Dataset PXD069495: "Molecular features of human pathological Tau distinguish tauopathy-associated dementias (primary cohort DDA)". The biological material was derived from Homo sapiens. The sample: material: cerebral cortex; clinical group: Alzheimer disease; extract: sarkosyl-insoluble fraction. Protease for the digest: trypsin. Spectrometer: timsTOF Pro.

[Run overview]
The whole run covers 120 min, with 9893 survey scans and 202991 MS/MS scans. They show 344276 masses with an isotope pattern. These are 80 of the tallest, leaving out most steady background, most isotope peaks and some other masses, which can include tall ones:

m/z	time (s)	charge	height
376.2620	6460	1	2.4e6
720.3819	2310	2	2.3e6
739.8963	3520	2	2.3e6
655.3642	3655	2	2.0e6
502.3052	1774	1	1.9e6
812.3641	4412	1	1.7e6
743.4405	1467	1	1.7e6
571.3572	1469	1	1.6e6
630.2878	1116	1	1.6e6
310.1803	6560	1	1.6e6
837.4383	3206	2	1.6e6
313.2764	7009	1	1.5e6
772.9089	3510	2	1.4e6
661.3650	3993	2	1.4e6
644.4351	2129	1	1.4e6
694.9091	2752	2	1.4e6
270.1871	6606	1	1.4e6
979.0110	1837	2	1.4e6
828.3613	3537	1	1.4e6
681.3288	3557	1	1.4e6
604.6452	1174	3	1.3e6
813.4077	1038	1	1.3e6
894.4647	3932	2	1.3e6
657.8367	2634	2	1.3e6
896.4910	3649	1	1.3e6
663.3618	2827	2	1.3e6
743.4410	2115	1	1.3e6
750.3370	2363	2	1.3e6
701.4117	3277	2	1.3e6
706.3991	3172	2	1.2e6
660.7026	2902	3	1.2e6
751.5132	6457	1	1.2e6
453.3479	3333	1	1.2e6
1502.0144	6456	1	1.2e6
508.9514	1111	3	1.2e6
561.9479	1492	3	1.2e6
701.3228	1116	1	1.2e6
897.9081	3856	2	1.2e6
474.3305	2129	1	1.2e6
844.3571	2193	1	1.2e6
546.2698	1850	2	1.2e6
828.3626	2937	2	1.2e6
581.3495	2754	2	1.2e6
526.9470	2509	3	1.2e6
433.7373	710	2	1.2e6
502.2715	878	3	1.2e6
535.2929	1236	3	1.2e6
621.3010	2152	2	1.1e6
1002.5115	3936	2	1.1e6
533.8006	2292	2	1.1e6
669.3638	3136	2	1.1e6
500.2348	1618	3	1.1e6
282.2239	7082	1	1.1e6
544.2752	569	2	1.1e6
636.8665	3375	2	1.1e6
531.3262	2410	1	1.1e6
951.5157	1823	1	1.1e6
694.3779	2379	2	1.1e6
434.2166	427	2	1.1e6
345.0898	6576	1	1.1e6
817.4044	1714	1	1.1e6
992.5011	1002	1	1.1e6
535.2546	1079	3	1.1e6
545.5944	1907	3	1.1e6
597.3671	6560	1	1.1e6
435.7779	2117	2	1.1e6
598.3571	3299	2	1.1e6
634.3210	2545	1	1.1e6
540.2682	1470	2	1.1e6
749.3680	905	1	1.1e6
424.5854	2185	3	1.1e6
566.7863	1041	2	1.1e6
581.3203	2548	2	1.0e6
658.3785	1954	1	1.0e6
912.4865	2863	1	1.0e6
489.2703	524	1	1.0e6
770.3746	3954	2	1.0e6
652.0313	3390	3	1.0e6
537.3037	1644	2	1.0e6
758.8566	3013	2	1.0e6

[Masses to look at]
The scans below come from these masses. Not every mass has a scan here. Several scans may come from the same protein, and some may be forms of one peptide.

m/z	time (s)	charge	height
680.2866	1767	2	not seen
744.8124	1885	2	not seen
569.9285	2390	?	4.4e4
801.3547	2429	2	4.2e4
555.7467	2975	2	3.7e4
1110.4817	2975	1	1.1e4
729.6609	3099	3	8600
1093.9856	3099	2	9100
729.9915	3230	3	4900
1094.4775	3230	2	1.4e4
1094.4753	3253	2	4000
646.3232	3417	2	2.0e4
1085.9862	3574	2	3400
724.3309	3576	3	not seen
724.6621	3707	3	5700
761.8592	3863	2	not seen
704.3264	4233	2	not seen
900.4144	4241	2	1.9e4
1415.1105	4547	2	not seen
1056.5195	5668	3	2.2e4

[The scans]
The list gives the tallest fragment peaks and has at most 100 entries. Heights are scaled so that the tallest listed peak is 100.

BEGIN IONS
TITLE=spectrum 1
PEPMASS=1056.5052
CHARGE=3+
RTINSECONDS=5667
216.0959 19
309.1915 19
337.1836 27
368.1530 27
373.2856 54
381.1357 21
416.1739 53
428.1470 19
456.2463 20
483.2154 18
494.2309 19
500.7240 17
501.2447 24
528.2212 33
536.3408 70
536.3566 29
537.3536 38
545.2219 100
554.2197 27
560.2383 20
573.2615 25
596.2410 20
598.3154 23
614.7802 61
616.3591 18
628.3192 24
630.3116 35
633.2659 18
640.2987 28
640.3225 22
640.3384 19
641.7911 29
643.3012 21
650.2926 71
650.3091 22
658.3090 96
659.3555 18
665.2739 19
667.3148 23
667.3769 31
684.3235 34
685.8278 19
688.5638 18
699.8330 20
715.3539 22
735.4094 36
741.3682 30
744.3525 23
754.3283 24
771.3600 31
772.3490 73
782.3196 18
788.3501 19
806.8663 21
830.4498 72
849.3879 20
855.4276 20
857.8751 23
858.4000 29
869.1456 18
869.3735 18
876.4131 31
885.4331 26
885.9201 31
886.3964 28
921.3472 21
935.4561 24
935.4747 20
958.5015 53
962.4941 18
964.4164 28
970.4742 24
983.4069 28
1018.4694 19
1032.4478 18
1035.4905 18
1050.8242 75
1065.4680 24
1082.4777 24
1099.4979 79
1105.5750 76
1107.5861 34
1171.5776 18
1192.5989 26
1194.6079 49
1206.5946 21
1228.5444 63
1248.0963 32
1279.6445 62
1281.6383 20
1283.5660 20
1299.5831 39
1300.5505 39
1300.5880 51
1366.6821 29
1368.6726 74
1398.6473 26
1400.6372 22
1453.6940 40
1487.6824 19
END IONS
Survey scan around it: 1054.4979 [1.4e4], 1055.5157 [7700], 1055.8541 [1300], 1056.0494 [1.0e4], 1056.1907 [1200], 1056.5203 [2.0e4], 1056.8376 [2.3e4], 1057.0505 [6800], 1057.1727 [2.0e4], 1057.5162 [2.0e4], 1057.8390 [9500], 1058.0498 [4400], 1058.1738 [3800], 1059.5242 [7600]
Fragment annotation: internal SQ 216.0959, y3 373.2856, b4 416.1739, y4 536.3408, b5 545.2219, a6 630.3116, b6-H2O 640.2987, y10²⁺ 640.3225, b6 658.3090, y5 667.3769, a7 744.3525, b7-H2O 754.3283, b7 772.3490, y6 830.4498, a8 858.4000, b8-NH3 869.3735, y15-H2O²⁺ 876.4131, y15²⁺ 885.4331, b8 886.3964, y7 958.5015, y17²⁺ 970.4742, b9-NH3 983.4069, prec-NH3³⁺ 1050.8242, b10-NH3 1082.4777, b10 1099.4979, y8 1105.5750, y9 1192.5989, b11 1228.5444, y10 1279.6445, b12 1299.5831, b12 iso1 1300.5880, y11 1366.6821, b13 1398.6473, y12 1453.6940
Candidates:
* NSVDELNNNVEAVSQTSSSSFQYMYLLK, probability 0.99
Source protein: Fibrinogen beta chain (FGB, P02675)

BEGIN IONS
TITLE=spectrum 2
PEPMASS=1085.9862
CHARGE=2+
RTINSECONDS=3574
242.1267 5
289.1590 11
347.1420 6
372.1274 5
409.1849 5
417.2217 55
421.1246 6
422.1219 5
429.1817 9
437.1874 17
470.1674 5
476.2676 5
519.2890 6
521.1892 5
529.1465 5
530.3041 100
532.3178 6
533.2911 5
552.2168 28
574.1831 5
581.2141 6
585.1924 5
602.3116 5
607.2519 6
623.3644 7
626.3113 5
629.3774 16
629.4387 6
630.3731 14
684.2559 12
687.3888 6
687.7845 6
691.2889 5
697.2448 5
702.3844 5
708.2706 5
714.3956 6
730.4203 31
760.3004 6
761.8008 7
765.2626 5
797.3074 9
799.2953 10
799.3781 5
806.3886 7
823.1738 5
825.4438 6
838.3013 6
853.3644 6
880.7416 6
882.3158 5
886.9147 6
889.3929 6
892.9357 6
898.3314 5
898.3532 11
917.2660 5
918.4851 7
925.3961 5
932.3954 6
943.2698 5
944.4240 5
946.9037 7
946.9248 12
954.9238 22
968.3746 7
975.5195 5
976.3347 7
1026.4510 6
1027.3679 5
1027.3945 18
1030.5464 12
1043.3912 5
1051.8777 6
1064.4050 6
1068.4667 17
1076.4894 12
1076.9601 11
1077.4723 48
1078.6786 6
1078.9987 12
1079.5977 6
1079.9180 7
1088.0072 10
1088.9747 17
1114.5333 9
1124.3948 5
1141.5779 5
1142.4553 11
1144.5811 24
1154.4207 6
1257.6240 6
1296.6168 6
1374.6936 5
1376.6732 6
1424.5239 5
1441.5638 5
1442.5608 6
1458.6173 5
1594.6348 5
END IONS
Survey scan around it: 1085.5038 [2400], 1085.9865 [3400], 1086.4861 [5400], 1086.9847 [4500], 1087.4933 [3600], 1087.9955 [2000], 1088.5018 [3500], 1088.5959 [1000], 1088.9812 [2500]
Fragment annotation: y2 289.1590, internal MNT 347.1420, a3 409.1849, y3 417.2217, internal C(+71.04)DM 421.1246, b3 437.1874, y4 530.3041, b4 552.2168, y5 629.3774, y6 730.4203, b6 797.3074, b7 898.3532, y16²⁺ 954.9238, b8 1027.3945, y9 1030.5464, prec-H2O²⁺ 1076.9601, prec-NH3²⁺ 1077.4723, b9-NH3 1124.3948, y10 1144.5811, y12 1374.6936, b12-NH3 1424.5239, b12 1441.5638, b12 iso1 1442.5608
Candidates:
* VYC(+71.04)DMNTENGGWTVIQNR, probability 0.99
Source protein: Fibrinogen beta chain (FGB, P02675)

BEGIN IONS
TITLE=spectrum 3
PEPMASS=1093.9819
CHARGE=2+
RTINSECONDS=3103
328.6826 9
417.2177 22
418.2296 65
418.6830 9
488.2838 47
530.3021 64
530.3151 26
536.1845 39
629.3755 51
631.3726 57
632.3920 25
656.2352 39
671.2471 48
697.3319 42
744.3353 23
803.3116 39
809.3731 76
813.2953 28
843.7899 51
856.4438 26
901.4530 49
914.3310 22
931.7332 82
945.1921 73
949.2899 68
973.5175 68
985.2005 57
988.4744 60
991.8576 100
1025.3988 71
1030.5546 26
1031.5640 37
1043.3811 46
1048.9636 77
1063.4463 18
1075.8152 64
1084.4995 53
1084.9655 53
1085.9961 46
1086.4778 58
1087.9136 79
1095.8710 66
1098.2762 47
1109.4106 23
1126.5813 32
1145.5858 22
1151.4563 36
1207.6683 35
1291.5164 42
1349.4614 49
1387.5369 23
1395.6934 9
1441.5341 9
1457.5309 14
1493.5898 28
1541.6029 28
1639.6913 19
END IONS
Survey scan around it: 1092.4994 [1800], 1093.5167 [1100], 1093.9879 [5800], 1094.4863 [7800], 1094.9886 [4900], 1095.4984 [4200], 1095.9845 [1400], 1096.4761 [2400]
Compared with scan 2, the neutral mass is about 15.99 Da heavier. Recurring here: scan 2's y3, y4, y5 and y9. Moved by the same mass: scan 2's b6 to 813.2953, b7 to 914.3310, b8 to 1043.3811, b12 to 1457.5309.
Fragment annotation: y3 417.2177, y4 530.3021, y5 629.3755, y14-H2O²⁺ 809.3731, b6 813.2953, b7 914.3310, y8 973.5175, y9 1030.5546, b8 1043.3811, prec-H2O²⁺ 1084.9655, y10-H2O 1126.5813, b12 1457.5309
Candidates:
* VYC(+71.04)DM(+15.99)NTENGGWTVIQNR, probability 0.99
Source protein: Fibrinogen beta chain (FGB, P02675)

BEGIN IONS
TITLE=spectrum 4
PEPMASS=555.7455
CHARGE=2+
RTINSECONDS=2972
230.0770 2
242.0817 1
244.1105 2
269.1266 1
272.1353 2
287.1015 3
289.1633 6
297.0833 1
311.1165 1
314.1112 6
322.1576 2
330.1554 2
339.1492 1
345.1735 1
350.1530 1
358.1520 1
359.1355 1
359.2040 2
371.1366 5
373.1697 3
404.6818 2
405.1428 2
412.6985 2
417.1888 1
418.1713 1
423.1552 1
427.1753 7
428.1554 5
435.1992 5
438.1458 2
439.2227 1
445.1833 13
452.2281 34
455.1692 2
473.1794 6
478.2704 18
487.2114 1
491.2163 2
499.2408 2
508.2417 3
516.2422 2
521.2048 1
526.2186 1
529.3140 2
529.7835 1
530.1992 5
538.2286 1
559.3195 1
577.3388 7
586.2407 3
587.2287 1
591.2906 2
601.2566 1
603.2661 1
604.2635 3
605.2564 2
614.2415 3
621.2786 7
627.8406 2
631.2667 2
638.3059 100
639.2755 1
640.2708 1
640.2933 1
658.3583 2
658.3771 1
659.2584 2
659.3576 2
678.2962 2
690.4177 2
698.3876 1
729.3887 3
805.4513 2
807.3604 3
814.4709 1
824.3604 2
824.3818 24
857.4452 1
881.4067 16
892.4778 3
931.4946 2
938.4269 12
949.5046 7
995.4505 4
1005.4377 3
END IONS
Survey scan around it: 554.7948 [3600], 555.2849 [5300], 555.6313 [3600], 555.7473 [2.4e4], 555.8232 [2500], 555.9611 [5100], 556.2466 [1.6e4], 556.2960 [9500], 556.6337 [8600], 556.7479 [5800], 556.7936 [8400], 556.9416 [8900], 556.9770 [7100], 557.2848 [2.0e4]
Fragment annotation: b3 230.0770, internal GW 244.1105, y2-NH3 272.1353, b4 287.1015, y2 289.1633, internal WY-CO 322.1576, internal WW-CO 345.1735, internal WY 350.1530, internal GGGW 358.1520, internal WW 373.1697, y5²⁺ 412.6985, y3-NH3 435.1992, a5 445.1833, y3 452.2281, b5-H2O 455.1692, b5 473.1794, internal GGWW 487.2114, y4-NH3 621.2786, a6 631.2667, y4 638.3059, b6 659.2584, y5-NH3 807.3604, y5 824.3818, y6 881.4067, y7 938.4269, y8 995.4505
Candidates:
* DGGGWWYNR, probability 0.99
Source protein: Fibrinogen beta chain (FGB, P02675)

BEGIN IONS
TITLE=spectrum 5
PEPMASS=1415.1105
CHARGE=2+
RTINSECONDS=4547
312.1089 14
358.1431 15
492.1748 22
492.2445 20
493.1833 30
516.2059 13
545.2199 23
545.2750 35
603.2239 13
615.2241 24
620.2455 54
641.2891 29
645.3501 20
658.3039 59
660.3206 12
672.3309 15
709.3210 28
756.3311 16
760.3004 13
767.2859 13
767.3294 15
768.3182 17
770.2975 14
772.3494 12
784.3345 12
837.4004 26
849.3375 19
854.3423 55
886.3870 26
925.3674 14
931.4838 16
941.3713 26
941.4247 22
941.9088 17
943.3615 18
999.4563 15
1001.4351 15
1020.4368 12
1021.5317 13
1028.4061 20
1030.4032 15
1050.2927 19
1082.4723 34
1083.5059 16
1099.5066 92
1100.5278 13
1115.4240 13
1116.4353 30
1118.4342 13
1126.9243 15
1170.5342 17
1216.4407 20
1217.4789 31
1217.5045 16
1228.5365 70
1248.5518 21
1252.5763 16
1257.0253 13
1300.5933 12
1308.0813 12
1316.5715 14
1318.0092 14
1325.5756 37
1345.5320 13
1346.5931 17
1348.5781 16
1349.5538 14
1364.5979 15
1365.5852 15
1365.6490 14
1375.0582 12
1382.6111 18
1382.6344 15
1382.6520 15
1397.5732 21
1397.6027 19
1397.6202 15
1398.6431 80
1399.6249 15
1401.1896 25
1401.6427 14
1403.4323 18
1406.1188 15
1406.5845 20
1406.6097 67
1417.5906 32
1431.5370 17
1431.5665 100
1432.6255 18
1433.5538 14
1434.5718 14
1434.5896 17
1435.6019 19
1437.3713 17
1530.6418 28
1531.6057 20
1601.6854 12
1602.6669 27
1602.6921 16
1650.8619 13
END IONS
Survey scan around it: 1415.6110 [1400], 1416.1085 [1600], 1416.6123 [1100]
Relative to scan 1, this peptide measures about 338.29 Da lighter. The peaks in common include that scan's b5, b6, b7, b8, b10, b11 and b13. Shifted by that mass: that scan's y6 to 492.1748 (y3 here), y10 to 941.3713 (y7 here), y11 to 1028.4061 (y8 here), y12 to 1115.4240 (y9 here).
Fragment annotation: y3 492.1748, b5 545.2199, y4-NH3 603.2239, y4 620.2455, b6-NH3 641.2891, b6 658.3039, b7 772.3494, y6 854.3423, b8 886.3870, y7 941.3713, y8 1028.4061, b10-NH3 1082.4723, b10 1099.5066, y9 1115.4240, b11 1228.5365, b13 1398.6431, prec-H2O²⁺ 1406.1188, prec-NH3²⁺ 1406.6097, y12 1431.5665, y13 1530.6418, y14 1601.6854, y14 iso1 1602.6921
Candidates:
* NSVDELNNNVEAVSQTSSSSFQYM(+15.99)Y, probability 0.99
Source protein: Fibrinogen beta chain (FGB, P02675)

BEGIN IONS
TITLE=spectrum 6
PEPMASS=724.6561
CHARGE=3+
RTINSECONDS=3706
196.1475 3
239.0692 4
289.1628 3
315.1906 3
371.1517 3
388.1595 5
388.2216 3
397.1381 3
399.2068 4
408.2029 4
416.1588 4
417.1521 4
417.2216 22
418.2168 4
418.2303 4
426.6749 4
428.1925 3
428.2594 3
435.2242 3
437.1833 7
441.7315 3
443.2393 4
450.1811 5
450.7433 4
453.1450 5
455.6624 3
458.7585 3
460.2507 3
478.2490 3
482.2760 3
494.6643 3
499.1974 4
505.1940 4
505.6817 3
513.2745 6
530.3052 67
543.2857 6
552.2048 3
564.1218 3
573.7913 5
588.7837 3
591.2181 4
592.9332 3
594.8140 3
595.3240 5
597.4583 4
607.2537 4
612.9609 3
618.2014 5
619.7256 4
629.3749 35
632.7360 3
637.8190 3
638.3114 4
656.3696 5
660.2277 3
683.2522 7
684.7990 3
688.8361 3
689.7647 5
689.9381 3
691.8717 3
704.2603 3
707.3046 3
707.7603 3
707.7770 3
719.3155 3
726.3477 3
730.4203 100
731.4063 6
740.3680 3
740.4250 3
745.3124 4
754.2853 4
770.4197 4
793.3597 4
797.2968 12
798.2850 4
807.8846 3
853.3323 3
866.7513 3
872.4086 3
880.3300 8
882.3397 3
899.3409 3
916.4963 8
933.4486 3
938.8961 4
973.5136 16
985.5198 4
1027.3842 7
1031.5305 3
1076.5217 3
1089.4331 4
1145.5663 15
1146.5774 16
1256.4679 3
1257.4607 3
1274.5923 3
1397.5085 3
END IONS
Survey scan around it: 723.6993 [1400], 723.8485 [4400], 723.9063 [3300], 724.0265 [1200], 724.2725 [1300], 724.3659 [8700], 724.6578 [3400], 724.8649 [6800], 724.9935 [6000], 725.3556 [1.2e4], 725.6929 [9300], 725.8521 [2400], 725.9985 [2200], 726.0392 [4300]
Relative to scan 2, the neutral mass is about 0.99 Da heavier. Recurring here: scan 2's b4, b6, b8, y2, y3, y4, y5 and y6. Shifted by that mass: scan 2's y10 to 1145.5663.
Fragment annotation: y2 289.1628, y5²⁺ 315.1906, y3-H2O 399.2068, internal N(+0.98)GGW 416.1588, y3 417.2216, b3 437.1833, internal YC(+71.04)D 453.1450, y7²⁺ 458.7585, y4-NH3 513.2745, y4 530.3052, b4 552.2048, y5 629.3749, y11²⁺ 637.8190, b5 683.2522, y6 730.4203, b6 797.2968, b7-H2O 880.3300, y7 916.4963, y8 973.5136, b8 1027.3842, y10 1145.5663, y10 iso1 1146.5774, b11 1256.4679, b11 iso1 1257.4607, y11 1274.5923
Candidates:
* VYC(+71.04)DMNTEN(+0.98)GGWTVIQNR, probability 0.80
Source protein: Fibrinogen beta chain (FGB, P02675), if the peptide is right

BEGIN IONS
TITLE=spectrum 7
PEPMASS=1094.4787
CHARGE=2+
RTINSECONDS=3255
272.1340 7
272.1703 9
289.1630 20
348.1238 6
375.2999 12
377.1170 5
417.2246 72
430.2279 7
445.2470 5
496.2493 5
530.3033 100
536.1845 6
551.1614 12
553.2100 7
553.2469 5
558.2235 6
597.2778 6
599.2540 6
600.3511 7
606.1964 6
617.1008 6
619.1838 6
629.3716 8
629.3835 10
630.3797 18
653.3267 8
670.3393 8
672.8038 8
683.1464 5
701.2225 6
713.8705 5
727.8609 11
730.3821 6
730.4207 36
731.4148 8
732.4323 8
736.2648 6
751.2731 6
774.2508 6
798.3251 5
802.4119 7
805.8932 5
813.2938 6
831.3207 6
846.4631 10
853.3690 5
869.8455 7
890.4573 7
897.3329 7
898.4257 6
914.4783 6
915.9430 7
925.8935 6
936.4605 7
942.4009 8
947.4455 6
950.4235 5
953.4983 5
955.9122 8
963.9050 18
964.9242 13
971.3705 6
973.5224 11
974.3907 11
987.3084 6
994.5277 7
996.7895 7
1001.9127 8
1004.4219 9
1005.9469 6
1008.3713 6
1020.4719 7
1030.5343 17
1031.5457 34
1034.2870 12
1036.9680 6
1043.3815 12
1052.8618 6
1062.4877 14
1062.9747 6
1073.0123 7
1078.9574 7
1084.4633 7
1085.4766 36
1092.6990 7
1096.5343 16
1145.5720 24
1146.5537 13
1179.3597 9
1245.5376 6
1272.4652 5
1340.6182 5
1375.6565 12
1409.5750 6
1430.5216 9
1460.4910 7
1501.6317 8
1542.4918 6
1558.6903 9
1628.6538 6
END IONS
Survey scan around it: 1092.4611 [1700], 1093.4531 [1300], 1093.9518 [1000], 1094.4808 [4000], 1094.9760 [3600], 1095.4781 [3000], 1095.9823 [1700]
Against scan 3, this peptide measures about 0.99 Da heavier. Recurring here: scan 3's b6, b8, y3, y4, y5, y8 and y9.
Fragment annotation: y2-NH3 272.1340, y2 289.1630, y3 417.2246, y4 530.3033, internal C(+71.04)DM(+15.99)N 551.1614, y5 629.3716, y6 730.4207, b6 813.2938, y8 973.5224, y9 1030.5343, b8 1043.3815, prec-H2O²⁺ 1085.4766, y10 1145.5720, b11 1272.4652, y12 1375.6565
Candidates:
* VYC(+71.04)DM(+15.99)NTEN(+0.98)GGWTVIQNR, probability 0.98
Source protein: Fibrinogen beta chain (FGB, P02675)

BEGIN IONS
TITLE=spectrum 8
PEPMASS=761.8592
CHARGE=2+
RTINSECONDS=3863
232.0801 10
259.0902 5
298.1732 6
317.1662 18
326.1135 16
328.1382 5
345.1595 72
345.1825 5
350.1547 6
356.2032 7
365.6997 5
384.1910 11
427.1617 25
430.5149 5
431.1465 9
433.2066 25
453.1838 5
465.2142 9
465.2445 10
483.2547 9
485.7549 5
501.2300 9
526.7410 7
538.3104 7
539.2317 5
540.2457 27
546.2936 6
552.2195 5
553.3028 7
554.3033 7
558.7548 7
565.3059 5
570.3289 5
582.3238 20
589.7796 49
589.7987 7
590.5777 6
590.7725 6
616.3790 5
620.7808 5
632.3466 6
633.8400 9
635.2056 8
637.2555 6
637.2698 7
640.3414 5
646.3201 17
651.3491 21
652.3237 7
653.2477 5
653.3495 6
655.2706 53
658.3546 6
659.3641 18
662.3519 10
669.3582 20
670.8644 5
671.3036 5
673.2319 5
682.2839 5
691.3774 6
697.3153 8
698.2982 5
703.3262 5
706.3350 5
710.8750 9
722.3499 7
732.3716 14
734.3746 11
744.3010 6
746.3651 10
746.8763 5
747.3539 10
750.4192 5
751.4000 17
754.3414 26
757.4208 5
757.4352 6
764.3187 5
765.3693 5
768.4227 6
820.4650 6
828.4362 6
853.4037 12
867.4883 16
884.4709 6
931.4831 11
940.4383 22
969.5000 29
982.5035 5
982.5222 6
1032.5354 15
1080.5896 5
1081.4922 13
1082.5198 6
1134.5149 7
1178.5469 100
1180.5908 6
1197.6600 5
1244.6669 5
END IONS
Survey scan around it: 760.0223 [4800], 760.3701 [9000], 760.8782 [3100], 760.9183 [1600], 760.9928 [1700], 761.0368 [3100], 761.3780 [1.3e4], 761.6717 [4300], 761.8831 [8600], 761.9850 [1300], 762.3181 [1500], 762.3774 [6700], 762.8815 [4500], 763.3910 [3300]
Fragment annotation: a3 317.1662, b3 345.1595, y4 433.2066, y5 546.2936, y10²⁺ 589.7796, y11²⁺ 646.3201, y6 732.3716, y9 1081.4922, y10 1178.5469
Candidates:
* C(+71.04)GLPGEYWLGNDK, probability 0.99
Source protein: Fibrinogen beta chain (FGB, P02675)

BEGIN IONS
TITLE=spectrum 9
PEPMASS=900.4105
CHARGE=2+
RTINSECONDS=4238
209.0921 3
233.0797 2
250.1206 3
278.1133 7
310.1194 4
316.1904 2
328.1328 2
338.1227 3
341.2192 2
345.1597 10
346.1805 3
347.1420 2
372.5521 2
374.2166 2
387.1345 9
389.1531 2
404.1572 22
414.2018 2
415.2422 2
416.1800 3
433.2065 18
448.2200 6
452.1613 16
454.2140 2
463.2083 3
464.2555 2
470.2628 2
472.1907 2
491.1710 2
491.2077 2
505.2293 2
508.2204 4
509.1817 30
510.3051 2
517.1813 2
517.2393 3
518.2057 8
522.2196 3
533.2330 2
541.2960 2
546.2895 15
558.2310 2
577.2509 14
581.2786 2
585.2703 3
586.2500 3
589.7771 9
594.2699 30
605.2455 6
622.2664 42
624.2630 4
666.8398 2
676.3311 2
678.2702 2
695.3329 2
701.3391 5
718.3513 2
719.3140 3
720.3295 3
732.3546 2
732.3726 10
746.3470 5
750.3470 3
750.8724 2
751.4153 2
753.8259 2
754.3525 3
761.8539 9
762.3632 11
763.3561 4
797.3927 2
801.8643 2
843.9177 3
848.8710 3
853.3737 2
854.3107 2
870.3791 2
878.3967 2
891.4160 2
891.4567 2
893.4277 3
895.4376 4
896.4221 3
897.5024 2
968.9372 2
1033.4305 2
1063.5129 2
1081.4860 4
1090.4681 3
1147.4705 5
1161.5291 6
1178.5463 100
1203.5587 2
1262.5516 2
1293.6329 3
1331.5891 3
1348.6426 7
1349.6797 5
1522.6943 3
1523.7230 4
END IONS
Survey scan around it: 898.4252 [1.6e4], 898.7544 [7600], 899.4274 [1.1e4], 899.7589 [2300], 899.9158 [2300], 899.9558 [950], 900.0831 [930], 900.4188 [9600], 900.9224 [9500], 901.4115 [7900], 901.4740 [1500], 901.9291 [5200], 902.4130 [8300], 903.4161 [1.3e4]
Relative to scan 8, the neutral mass is about 277.10 Da heavier. The peaks in common include scan 8's y4, y5, y6, y9, y10 and y10²⁺. Shifted by that mass: that scan's b3 to 622.2664 (b5 here).
Fragment annotation: a2 250.1206, b2 278.1133, internal C(+71.04)GL 345.1597, y4-NH3 416.1800, y4 433.2065, y7²⁺ 448.2200, b3 452.1613, b4-H2O 491.1710, internal YC(+71.04)GL 508.2204, b4 509.1817, y5 546.2895, y10²⁺ 589.7771, a5 594.2699, b5-NH3 605.2455, b5 622.2664, b6 719.3140, y6 732.3726, internal PGEYWL 746.3470, y13²⁺ 761.8539, y7-NH3 878.3967, y7 895.4376, y9 1081.4860, y10-NH3 1161.5291, y10 1178.5463, y12 1348.6426, y13 1522.6943
Candidates:
* NYC(+71.04)GLPGEYWLGNDK, probability 0.99
Source protein: Fibrinogen beta chain (FGB, P02675)
Likely interfering peptide: LNLEAINYM(+15.99)AADGDFK/2 at m/z 900.93, with b3 341.2192, b4 470.2628, b5 541.2960, y9 1033.4305, y10 1147.4705, y12 1331.5891

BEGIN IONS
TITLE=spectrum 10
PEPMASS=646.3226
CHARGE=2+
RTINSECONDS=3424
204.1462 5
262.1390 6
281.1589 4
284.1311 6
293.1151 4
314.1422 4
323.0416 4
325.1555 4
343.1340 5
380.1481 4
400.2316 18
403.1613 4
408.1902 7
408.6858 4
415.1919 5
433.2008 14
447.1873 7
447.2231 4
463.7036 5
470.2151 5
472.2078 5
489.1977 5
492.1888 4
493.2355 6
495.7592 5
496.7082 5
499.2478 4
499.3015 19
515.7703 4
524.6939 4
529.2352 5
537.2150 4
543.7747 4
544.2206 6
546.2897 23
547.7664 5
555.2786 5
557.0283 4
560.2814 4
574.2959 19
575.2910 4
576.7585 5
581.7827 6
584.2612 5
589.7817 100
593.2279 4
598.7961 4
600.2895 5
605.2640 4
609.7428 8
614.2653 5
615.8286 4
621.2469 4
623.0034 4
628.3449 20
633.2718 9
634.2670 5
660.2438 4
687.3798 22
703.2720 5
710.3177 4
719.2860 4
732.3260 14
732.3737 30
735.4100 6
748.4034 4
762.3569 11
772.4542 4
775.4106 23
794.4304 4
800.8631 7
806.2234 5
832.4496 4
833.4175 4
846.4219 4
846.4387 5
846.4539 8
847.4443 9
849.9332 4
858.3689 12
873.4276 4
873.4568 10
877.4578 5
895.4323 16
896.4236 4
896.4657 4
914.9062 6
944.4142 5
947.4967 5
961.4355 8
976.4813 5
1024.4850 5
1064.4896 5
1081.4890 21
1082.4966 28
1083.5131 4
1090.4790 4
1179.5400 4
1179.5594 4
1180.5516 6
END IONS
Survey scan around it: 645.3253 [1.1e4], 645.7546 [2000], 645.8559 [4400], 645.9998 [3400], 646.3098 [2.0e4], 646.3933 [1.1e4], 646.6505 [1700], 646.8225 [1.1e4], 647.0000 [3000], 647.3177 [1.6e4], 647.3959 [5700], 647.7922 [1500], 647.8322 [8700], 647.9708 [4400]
Relative to scan 8, the neutral mass is about 231.07 Da lighter. Shared peaks include that scan's y4, y5, y6, y9 and y10²⁺.
Fragment annotation: y2 262.1390, y4-H2O 415.1919, y4 433.2008, internal PGEY 447.1873, y5 546.2897, b5 560.2814, y10²⁺ 589.7817, internal PGEYW 633.2718, y6 732.3737, y7 895.4323, y8 1024.4850, y9-NH3 1064.4896, y9 1081.4890, y9 iso1 1082.4966
Candidates:
* LPGEYWLGNDK, probability 0.99
Source protein: Fibrinogen beta chain (FGB, P02675)

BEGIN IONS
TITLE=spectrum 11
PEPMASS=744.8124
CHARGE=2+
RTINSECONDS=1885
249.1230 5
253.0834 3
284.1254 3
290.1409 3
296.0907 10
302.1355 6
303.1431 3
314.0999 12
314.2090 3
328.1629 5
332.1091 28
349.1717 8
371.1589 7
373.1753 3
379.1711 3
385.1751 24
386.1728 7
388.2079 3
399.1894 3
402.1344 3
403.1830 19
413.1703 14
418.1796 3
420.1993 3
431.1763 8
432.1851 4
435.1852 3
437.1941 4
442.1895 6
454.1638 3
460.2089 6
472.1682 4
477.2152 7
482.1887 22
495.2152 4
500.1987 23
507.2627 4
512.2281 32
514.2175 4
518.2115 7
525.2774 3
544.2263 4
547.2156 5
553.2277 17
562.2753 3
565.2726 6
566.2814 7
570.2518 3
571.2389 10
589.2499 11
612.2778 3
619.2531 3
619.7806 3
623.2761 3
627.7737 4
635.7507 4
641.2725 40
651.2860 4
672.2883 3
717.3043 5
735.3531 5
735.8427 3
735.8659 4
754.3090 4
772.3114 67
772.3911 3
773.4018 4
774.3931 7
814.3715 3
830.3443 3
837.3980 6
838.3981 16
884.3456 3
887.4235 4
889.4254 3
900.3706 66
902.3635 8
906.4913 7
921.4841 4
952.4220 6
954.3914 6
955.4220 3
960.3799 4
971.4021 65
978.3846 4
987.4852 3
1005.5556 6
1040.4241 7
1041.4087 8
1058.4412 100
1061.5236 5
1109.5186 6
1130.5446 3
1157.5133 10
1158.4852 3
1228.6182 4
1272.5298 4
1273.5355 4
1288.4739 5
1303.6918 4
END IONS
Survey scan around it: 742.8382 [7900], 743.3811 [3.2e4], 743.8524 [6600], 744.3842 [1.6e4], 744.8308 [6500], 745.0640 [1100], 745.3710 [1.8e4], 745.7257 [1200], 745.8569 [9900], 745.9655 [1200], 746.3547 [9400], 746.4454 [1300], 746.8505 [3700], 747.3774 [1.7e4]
Fragment annotation: internal SDV-H2O 284.1254, internal SDV 302.1355, b3-H2O 314.0999, b3 332.1091, a4 403.1830, b4-H2O 413.1703, b4 431.1763, b5-H2O 500.1987, y3 512.2281, b5 518.2115, y9-H2O²⁺ 570.2518, b6-H2O 571.2389, b6 589.2499, y10-H2O²⁺ 627.7737, y4 641.2725, b7 717.3043, y5-H2O 754.3090, y5 772.3114, b8-H2O 830.3443, y6 900.3706, y7-NH3 954.3914, y7 971.4021, y8-H2O 1040.4241, y8-NH3 1041.4087, y8 1058.4412, y9 1157.5133, y10 1272.5298, y10 iso1 1273.5355
Candidates:
* ESDVSAQMEYC(+71.04)R, probability 0.99
Source protein: Fibrinogen beta chain (FGB, P02675)

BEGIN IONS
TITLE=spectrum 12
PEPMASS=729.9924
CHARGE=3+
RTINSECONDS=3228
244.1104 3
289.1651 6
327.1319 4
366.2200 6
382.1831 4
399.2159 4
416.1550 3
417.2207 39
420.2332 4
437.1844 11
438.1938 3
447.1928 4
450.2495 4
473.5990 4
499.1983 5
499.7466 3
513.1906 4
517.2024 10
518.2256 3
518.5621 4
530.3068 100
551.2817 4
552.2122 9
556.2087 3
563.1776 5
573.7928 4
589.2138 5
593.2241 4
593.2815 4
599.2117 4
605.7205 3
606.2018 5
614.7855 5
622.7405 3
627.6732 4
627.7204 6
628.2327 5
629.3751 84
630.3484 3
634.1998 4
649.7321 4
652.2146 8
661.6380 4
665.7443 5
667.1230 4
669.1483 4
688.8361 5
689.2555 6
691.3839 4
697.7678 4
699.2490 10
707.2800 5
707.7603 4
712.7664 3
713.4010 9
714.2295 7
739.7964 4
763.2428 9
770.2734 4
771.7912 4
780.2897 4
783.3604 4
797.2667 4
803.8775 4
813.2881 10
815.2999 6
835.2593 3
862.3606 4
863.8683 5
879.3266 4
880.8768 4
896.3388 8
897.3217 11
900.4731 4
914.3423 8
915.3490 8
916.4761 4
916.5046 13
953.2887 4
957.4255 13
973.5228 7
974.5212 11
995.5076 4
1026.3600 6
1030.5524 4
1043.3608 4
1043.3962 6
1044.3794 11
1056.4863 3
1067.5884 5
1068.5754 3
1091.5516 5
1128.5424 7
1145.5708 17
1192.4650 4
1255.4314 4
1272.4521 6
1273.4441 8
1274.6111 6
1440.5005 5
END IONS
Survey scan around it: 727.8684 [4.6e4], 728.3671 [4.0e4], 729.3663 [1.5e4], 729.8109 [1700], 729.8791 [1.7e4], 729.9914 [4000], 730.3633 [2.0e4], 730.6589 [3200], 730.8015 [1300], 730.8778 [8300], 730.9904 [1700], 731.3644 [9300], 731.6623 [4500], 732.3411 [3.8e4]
The same neutral mass as scan 7, at another charge and at about the same time. Shared peaks include that scan's b11, y2, y3, y4, y5, y8, y9 and y10.
Fragment annotation: internal GW 244.1104, y2 289.1651, internal N(+0.98)GGW 416.1550, y3 417.2207, b3 437.1844, y4 530.3068, b4 552.2122, y5 629.3751, b5 699.2490, y6-NH3 713.4010, b6 813.2881, b7-H2O 896.3388, b7-NH3 897.3217, b7 914.3423, b7 iso1 915.3490, y7 916.5046, y8 973.5228, b8-NH3 1026.3600, y9 1030.5524, b8 1043.3962, y10-NH3 1128.5424, y10 1145.5708, b11-NH3 1255.4314, b11 1272.4521, y11 1274.6111, b12-H2O 1440.5005
Candidates:
* VYC(+71.04)DM(+15.99)NTEN(+0.98)GGWTVIQNR, probability 0.98
Source protein: Fibrinogen beta chain (FGB, P02675)

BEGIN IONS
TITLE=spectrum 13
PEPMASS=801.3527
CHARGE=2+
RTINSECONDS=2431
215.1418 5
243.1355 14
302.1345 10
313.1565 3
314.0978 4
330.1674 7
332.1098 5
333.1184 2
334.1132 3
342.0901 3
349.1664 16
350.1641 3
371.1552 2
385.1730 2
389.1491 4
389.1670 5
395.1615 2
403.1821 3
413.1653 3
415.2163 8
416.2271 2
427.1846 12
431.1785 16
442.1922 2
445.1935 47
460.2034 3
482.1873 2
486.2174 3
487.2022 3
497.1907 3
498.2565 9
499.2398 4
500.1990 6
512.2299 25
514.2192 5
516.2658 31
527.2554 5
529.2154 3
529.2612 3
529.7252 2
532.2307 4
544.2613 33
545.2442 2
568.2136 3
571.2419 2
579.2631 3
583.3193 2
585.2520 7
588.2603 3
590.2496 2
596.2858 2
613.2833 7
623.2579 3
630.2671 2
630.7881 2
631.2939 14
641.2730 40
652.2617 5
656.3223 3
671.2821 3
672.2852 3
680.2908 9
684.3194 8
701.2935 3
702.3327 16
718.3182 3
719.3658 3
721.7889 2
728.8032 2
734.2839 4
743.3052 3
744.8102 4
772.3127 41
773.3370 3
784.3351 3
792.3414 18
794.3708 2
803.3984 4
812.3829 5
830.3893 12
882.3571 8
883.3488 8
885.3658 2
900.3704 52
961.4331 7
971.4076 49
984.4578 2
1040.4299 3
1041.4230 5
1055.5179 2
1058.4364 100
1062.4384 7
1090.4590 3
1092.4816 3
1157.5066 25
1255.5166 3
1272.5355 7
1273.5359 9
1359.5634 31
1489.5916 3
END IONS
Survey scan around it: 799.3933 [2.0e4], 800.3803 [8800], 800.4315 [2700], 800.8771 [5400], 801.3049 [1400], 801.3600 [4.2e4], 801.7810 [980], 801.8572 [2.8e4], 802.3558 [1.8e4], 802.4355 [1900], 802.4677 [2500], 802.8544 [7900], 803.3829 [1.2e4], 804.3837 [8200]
Compared with scan 11, the neutral mass is about 113.08 Da heavier. The peaks in common include that scan's y3, y4, y5, y6, y7, y8, y9 and y10. Shifted by that mass: scan 11's b3 to 445.1935 (b4 here), b4 to 544.2613 (b5 here), b5 to 631.2939 (b6 here), b6 to 702.3327 (b7 here), b7 to 830.3893 (b8 here).
Fragment annotation: a2 215.1418, b2 243.1355, internal SDV 302.1345, internal ESD-H2O 314.0978, b3 330.1674, internal ESD 332.1098, y2 349.1664, internal QME 389.1491, internal SDVS 389.1670, b4-H2O 427.1846, internal ESDV 431.1785, b4 445.1935, y3 512.2299, a5 516.2658, y8²⁺ 529.7252, b5 544.2613, y9²⁺ 579.2631, b6-H2O 613.2833, y4-H2O 623.2579, b6 631.2939, y4 641.2730, y11-H2O²⁺ 671.2821, y11²⁺ 680.2908, b7-H2O 684.3194, b7 702.3327, y12²⁺ 744.8102, y5 772.3127, prec-H2O²⁺ 792.3414, b8-H2O 812.3829, b8 830.3893, y6-H2O 882.3571, y6-NH3 883.3488, y6 900.3704, b9 961.4331, y7 971.4076, y8-H2O 1040.4299, y8-NH3 1041.4230, y8 1058.4364, y9 1157.5066, y10-NH3 1255.5166, y10 1272.5355, y10 iso1 1273.5359, y11 1359.5634
Candidates:
* LESDVSAQMEYC(+71.04)R, probability 0.99
Source protein: Fibrinogen beta chain (FGB, P02675)

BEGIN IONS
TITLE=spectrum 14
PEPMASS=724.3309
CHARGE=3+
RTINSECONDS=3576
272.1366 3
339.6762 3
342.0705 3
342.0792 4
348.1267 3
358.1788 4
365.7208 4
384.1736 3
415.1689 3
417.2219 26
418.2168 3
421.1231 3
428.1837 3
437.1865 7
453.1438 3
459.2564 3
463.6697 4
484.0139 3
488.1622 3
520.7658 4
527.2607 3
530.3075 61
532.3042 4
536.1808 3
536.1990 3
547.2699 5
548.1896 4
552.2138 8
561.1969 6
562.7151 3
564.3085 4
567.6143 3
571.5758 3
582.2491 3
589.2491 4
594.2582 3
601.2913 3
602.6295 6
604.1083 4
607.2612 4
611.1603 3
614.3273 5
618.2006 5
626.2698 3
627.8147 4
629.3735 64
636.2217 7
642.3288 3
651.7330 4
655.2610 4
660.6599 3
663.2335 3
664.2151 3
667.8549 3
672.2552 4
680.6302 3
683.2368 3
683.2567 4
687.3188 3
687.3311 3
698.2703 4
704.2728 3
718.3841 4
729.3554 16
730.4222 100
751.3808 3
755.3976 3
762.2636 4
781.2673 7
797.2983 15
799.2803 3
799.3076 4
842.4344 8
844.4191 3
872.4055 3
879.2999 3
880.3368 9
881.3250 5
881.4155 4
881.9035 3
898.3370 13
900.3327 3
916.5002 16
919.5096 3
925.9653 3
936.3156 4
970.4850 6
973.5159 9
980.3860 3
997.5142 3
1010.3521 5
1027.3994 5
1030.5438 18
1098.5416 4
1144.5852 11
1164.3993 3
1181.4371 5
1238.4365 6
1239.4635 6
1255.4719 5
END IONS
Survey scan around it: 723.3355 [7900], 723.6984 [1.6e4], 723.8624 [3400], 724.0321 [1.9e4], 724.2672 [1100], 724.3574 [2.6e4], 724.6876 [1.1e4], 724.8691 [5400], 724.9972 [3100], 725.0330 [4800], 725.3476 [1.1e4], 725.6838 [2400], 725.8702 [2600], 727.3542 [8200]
The same neutral mass as scan 2, in a different charge state and at about the same time. Recurring here: scan 2's b7, b8, y3, y4, y5, y6, y9 and y10.
Fragment annotation: y2-NH3 272.1366, y6²⁺ 365.7208, y3 417.2219, internal C(+71.04)DM 421.1231, b3 437.1865, internal YC(+71.04)D 453.1438, y4 530.3075, b4 552.2138, y5 629.3735, a5 655.2610, b5 683.2567, y6 730.4222, b6 797.2983, b7-H2O 880.3368, b7-NH3 881.3250, b7 898.3370, y7 916.5002, y8 973.5159, b8-NH3 1010.3521, b8 1027.3994, y9 1030.5438, y10 1144.5852, b10-NH3 1181.4371, b11-NH3 1238.4365, b11 1255.4719
Candidates:
* VYC(+71.04)DMNTENGGWTVIQNR, probability 0.99
Source protein: Fibrinogen beta chain (FGB, P02675)

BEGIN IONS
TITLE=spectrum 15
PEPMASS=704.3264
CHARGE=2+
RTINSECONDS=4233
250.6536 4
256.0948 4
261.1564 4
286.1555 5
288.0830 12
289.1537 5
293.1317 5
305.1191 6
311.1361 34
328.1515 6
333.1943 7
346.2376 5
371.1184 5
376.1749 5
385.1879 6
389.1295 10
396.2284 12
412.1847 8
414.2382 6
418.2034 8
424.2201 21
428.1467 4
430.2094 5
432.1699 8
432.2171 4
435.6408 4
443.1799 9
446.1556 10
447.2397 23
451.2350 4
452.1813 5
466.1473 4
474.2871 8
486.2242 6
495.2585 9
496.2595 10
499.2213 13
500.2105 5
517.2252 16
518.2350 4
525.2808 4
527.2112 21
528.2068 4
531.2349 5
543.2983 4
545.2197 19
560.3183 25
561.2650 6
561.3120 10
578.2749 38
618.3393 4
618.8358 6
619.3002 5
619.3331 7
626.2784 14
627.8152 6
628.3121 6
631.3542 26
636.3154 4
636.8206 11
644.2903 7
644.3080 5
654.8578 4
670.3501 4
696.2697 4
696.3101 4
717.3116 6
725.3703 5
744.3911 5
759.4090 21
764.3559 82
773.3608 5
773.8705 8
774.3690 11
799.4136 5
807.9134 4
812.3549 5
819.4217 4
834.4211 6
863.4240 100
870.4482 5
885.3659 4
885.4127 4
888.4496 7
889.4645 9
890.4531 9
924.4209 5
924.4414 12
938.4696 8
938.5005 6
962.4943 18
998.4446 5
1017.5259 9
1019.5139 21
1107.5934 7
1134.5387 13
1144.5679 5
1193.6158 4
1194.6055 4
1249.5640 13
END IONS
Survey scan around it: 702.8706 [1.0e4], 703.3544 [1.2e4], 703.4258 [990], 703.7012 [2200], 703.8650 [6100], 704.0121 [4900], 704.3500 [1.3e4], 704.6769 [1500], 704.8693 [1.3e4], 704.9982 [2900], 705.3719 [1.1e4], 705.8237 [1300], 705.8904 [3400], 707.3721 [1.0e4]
Fragment annotation: b3-H2O 256.0948, internal VW 286.1555, internal DDG 288.0830, y2 333.1943, b4-H2O 371.1184, b4 389.1295, b5-H2O 428.1467, y3-NH3 430.2094, internal WMN 432.1699, y6²⁺ 432.2171, b5 446.1556, y3 447.2397, a6 517.2252, b6-H2O 527.2112, internal VWMN 531.2349, b6 545.2197, y4 578.2749, b7-H2O 626.2784, b7 644.2903, y5 764.3559, b8-H2O 812.3549, y6 863.4240, y7 962.4943, y8 1019.5139, y9 1134.5387, y10 1249.5640
Candidates:
* GTDDGVVWMNWK, probability 0.99
Source protein: Fibrinogen beta chain (FGB, P02675)

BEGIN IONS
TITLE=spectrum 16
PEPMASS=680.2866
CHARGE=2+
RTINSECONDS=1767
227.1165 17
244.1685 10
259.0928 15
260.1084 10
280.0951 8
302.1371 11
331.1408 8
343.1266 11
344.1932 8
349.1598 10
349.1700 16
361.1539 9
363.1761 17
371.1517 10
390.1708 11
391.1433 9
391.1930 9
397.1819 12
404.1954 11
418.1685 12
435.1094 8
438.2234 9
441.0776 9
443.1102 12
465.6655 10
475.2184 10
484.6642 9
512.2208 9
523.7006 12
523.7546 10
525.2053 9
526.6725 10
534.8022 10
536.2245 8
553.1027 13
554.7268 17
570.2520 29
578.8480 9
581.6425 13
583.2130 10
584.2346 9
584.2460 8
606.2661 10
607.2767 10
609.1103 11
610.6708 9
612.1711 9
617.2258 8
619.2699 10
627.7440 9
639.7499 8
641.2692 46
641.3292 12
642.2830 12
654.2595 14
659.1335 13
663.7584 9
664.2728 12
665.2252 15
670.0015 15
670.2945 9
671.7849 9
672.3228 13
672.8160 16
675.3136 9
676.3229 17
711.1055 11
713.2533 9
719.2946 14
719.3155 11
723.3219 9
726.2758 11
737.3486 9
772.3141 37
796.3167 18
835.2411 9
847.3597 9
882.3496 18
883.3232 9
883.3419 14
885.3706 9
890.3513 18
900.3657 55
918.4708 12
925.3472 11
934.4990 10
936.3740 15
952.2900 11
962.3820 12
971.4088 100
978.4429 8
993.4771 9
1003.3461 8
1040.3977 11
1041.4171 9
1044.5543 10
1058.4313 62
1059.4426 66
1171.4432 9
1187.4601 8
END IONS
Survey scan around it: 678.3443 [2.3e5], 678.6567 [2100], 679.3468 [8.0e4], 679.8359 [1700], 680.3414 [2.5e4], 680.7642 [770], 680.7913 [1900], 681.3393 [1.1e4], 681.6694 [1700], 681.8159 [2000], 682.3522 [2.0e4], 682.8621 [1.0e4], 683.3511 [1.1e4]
Compared with scan 11, the neutral mass is about 129.05 Da lighter. Shared peaks include that scan's y3, y4, y5, y6, y7 and y8.
Fragment annotation: b3 302.1371, internal AQM 331.1408, y2 349.1700, b4-H2O 371.1517, y3 512.2208, b6-H2O 570.2520, y4 641.2692, prec-NH3²⁺ 671.7849, b7 719.2946, y5 772.3141, y6-H2O 882.3496, y6-NH3 883.3419, y6 900.3657, y7 971.4088, y8-NH3 1041.4171, y8 1058.4313, y8 iso1 1059.4426
Candidates:
* SDVSAQMEYC(+71.04)R, probability 0.99
Source protein: Fibrinogen beta chain (FGB, P02675)

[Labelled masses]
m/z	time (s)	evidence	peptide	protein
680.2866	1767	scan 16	SDVSAQMEYC(+71.04)R	FGB
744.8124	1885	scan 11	ESDVSAQMEYC(+71.04)R	FGB
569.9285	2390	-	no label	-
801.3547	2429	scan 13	LESDVSAQMEYC(+71.04)R	FGB
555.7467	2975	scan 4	DGGGWWYNR	FGB
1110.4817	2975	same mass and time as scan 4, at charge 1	DGGGWWYNR	FGB
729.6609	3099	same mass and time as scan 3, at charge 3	VYC(+71.04)DM(+15.99)NTENGGWTVIQNR	FGB
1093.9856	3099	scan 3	VYC(+71.04)DM(+15.99)NTENGGWTVIQNR	FGB
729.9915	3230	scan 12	VYC(+71.04)DM(+15.99)NTEN(+0.98)GGWTVIQNR	FGB
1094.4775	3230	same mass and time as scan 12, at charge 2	VYC(+71.04)DM(+15.99)NTEN(+0.98)GGWTVIQNR	FGB
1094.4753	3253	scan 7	VYC(+71.04)DM(+15.99)NTEN(+0.98)GGWTVIQNR	FGB
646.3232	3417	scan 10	LPGEYWLGNDK	FGB
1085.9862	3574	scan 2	VYC(+71.04)DMNTENGGWTVIQNR	FGB
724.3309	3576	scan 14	VYC(+71.04)DMNTENGGWTVIQNR	FGB
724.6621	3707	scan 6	VYC(+71.04)DMNTEN(+0.98)GGWTVIQNR (uncertain)	FGB, if the peptide is right
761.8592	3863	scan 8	C(+71.04)GLPGEYWLGNDK	FGB
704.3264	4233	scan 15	GTDDGVVWMNWK	FGB
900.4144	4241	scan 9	NYC(+71.04)GLPGEYWLGNDK	FGB
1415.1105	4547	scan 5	NSVDELNNNVEAVSQTSSSSFQYM(+15.99)Y	FGB
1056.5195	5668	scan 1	NSVDELNNNVEAVSQTSSSSFQYMYLLK	FGB

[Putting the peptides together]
- Scans 1, 2, 3, 4, 5, 7, 8, 9, 10, 11, 12, 13, 14, 15 and 16: 11 peptides of Fibrinogen beta chain (FGB, P02675). These scans cover residues 125-152, 212-224, 268-285, 314-328, 428-436 and 460-471 of its 491 residues. Scan 6 may belong here too.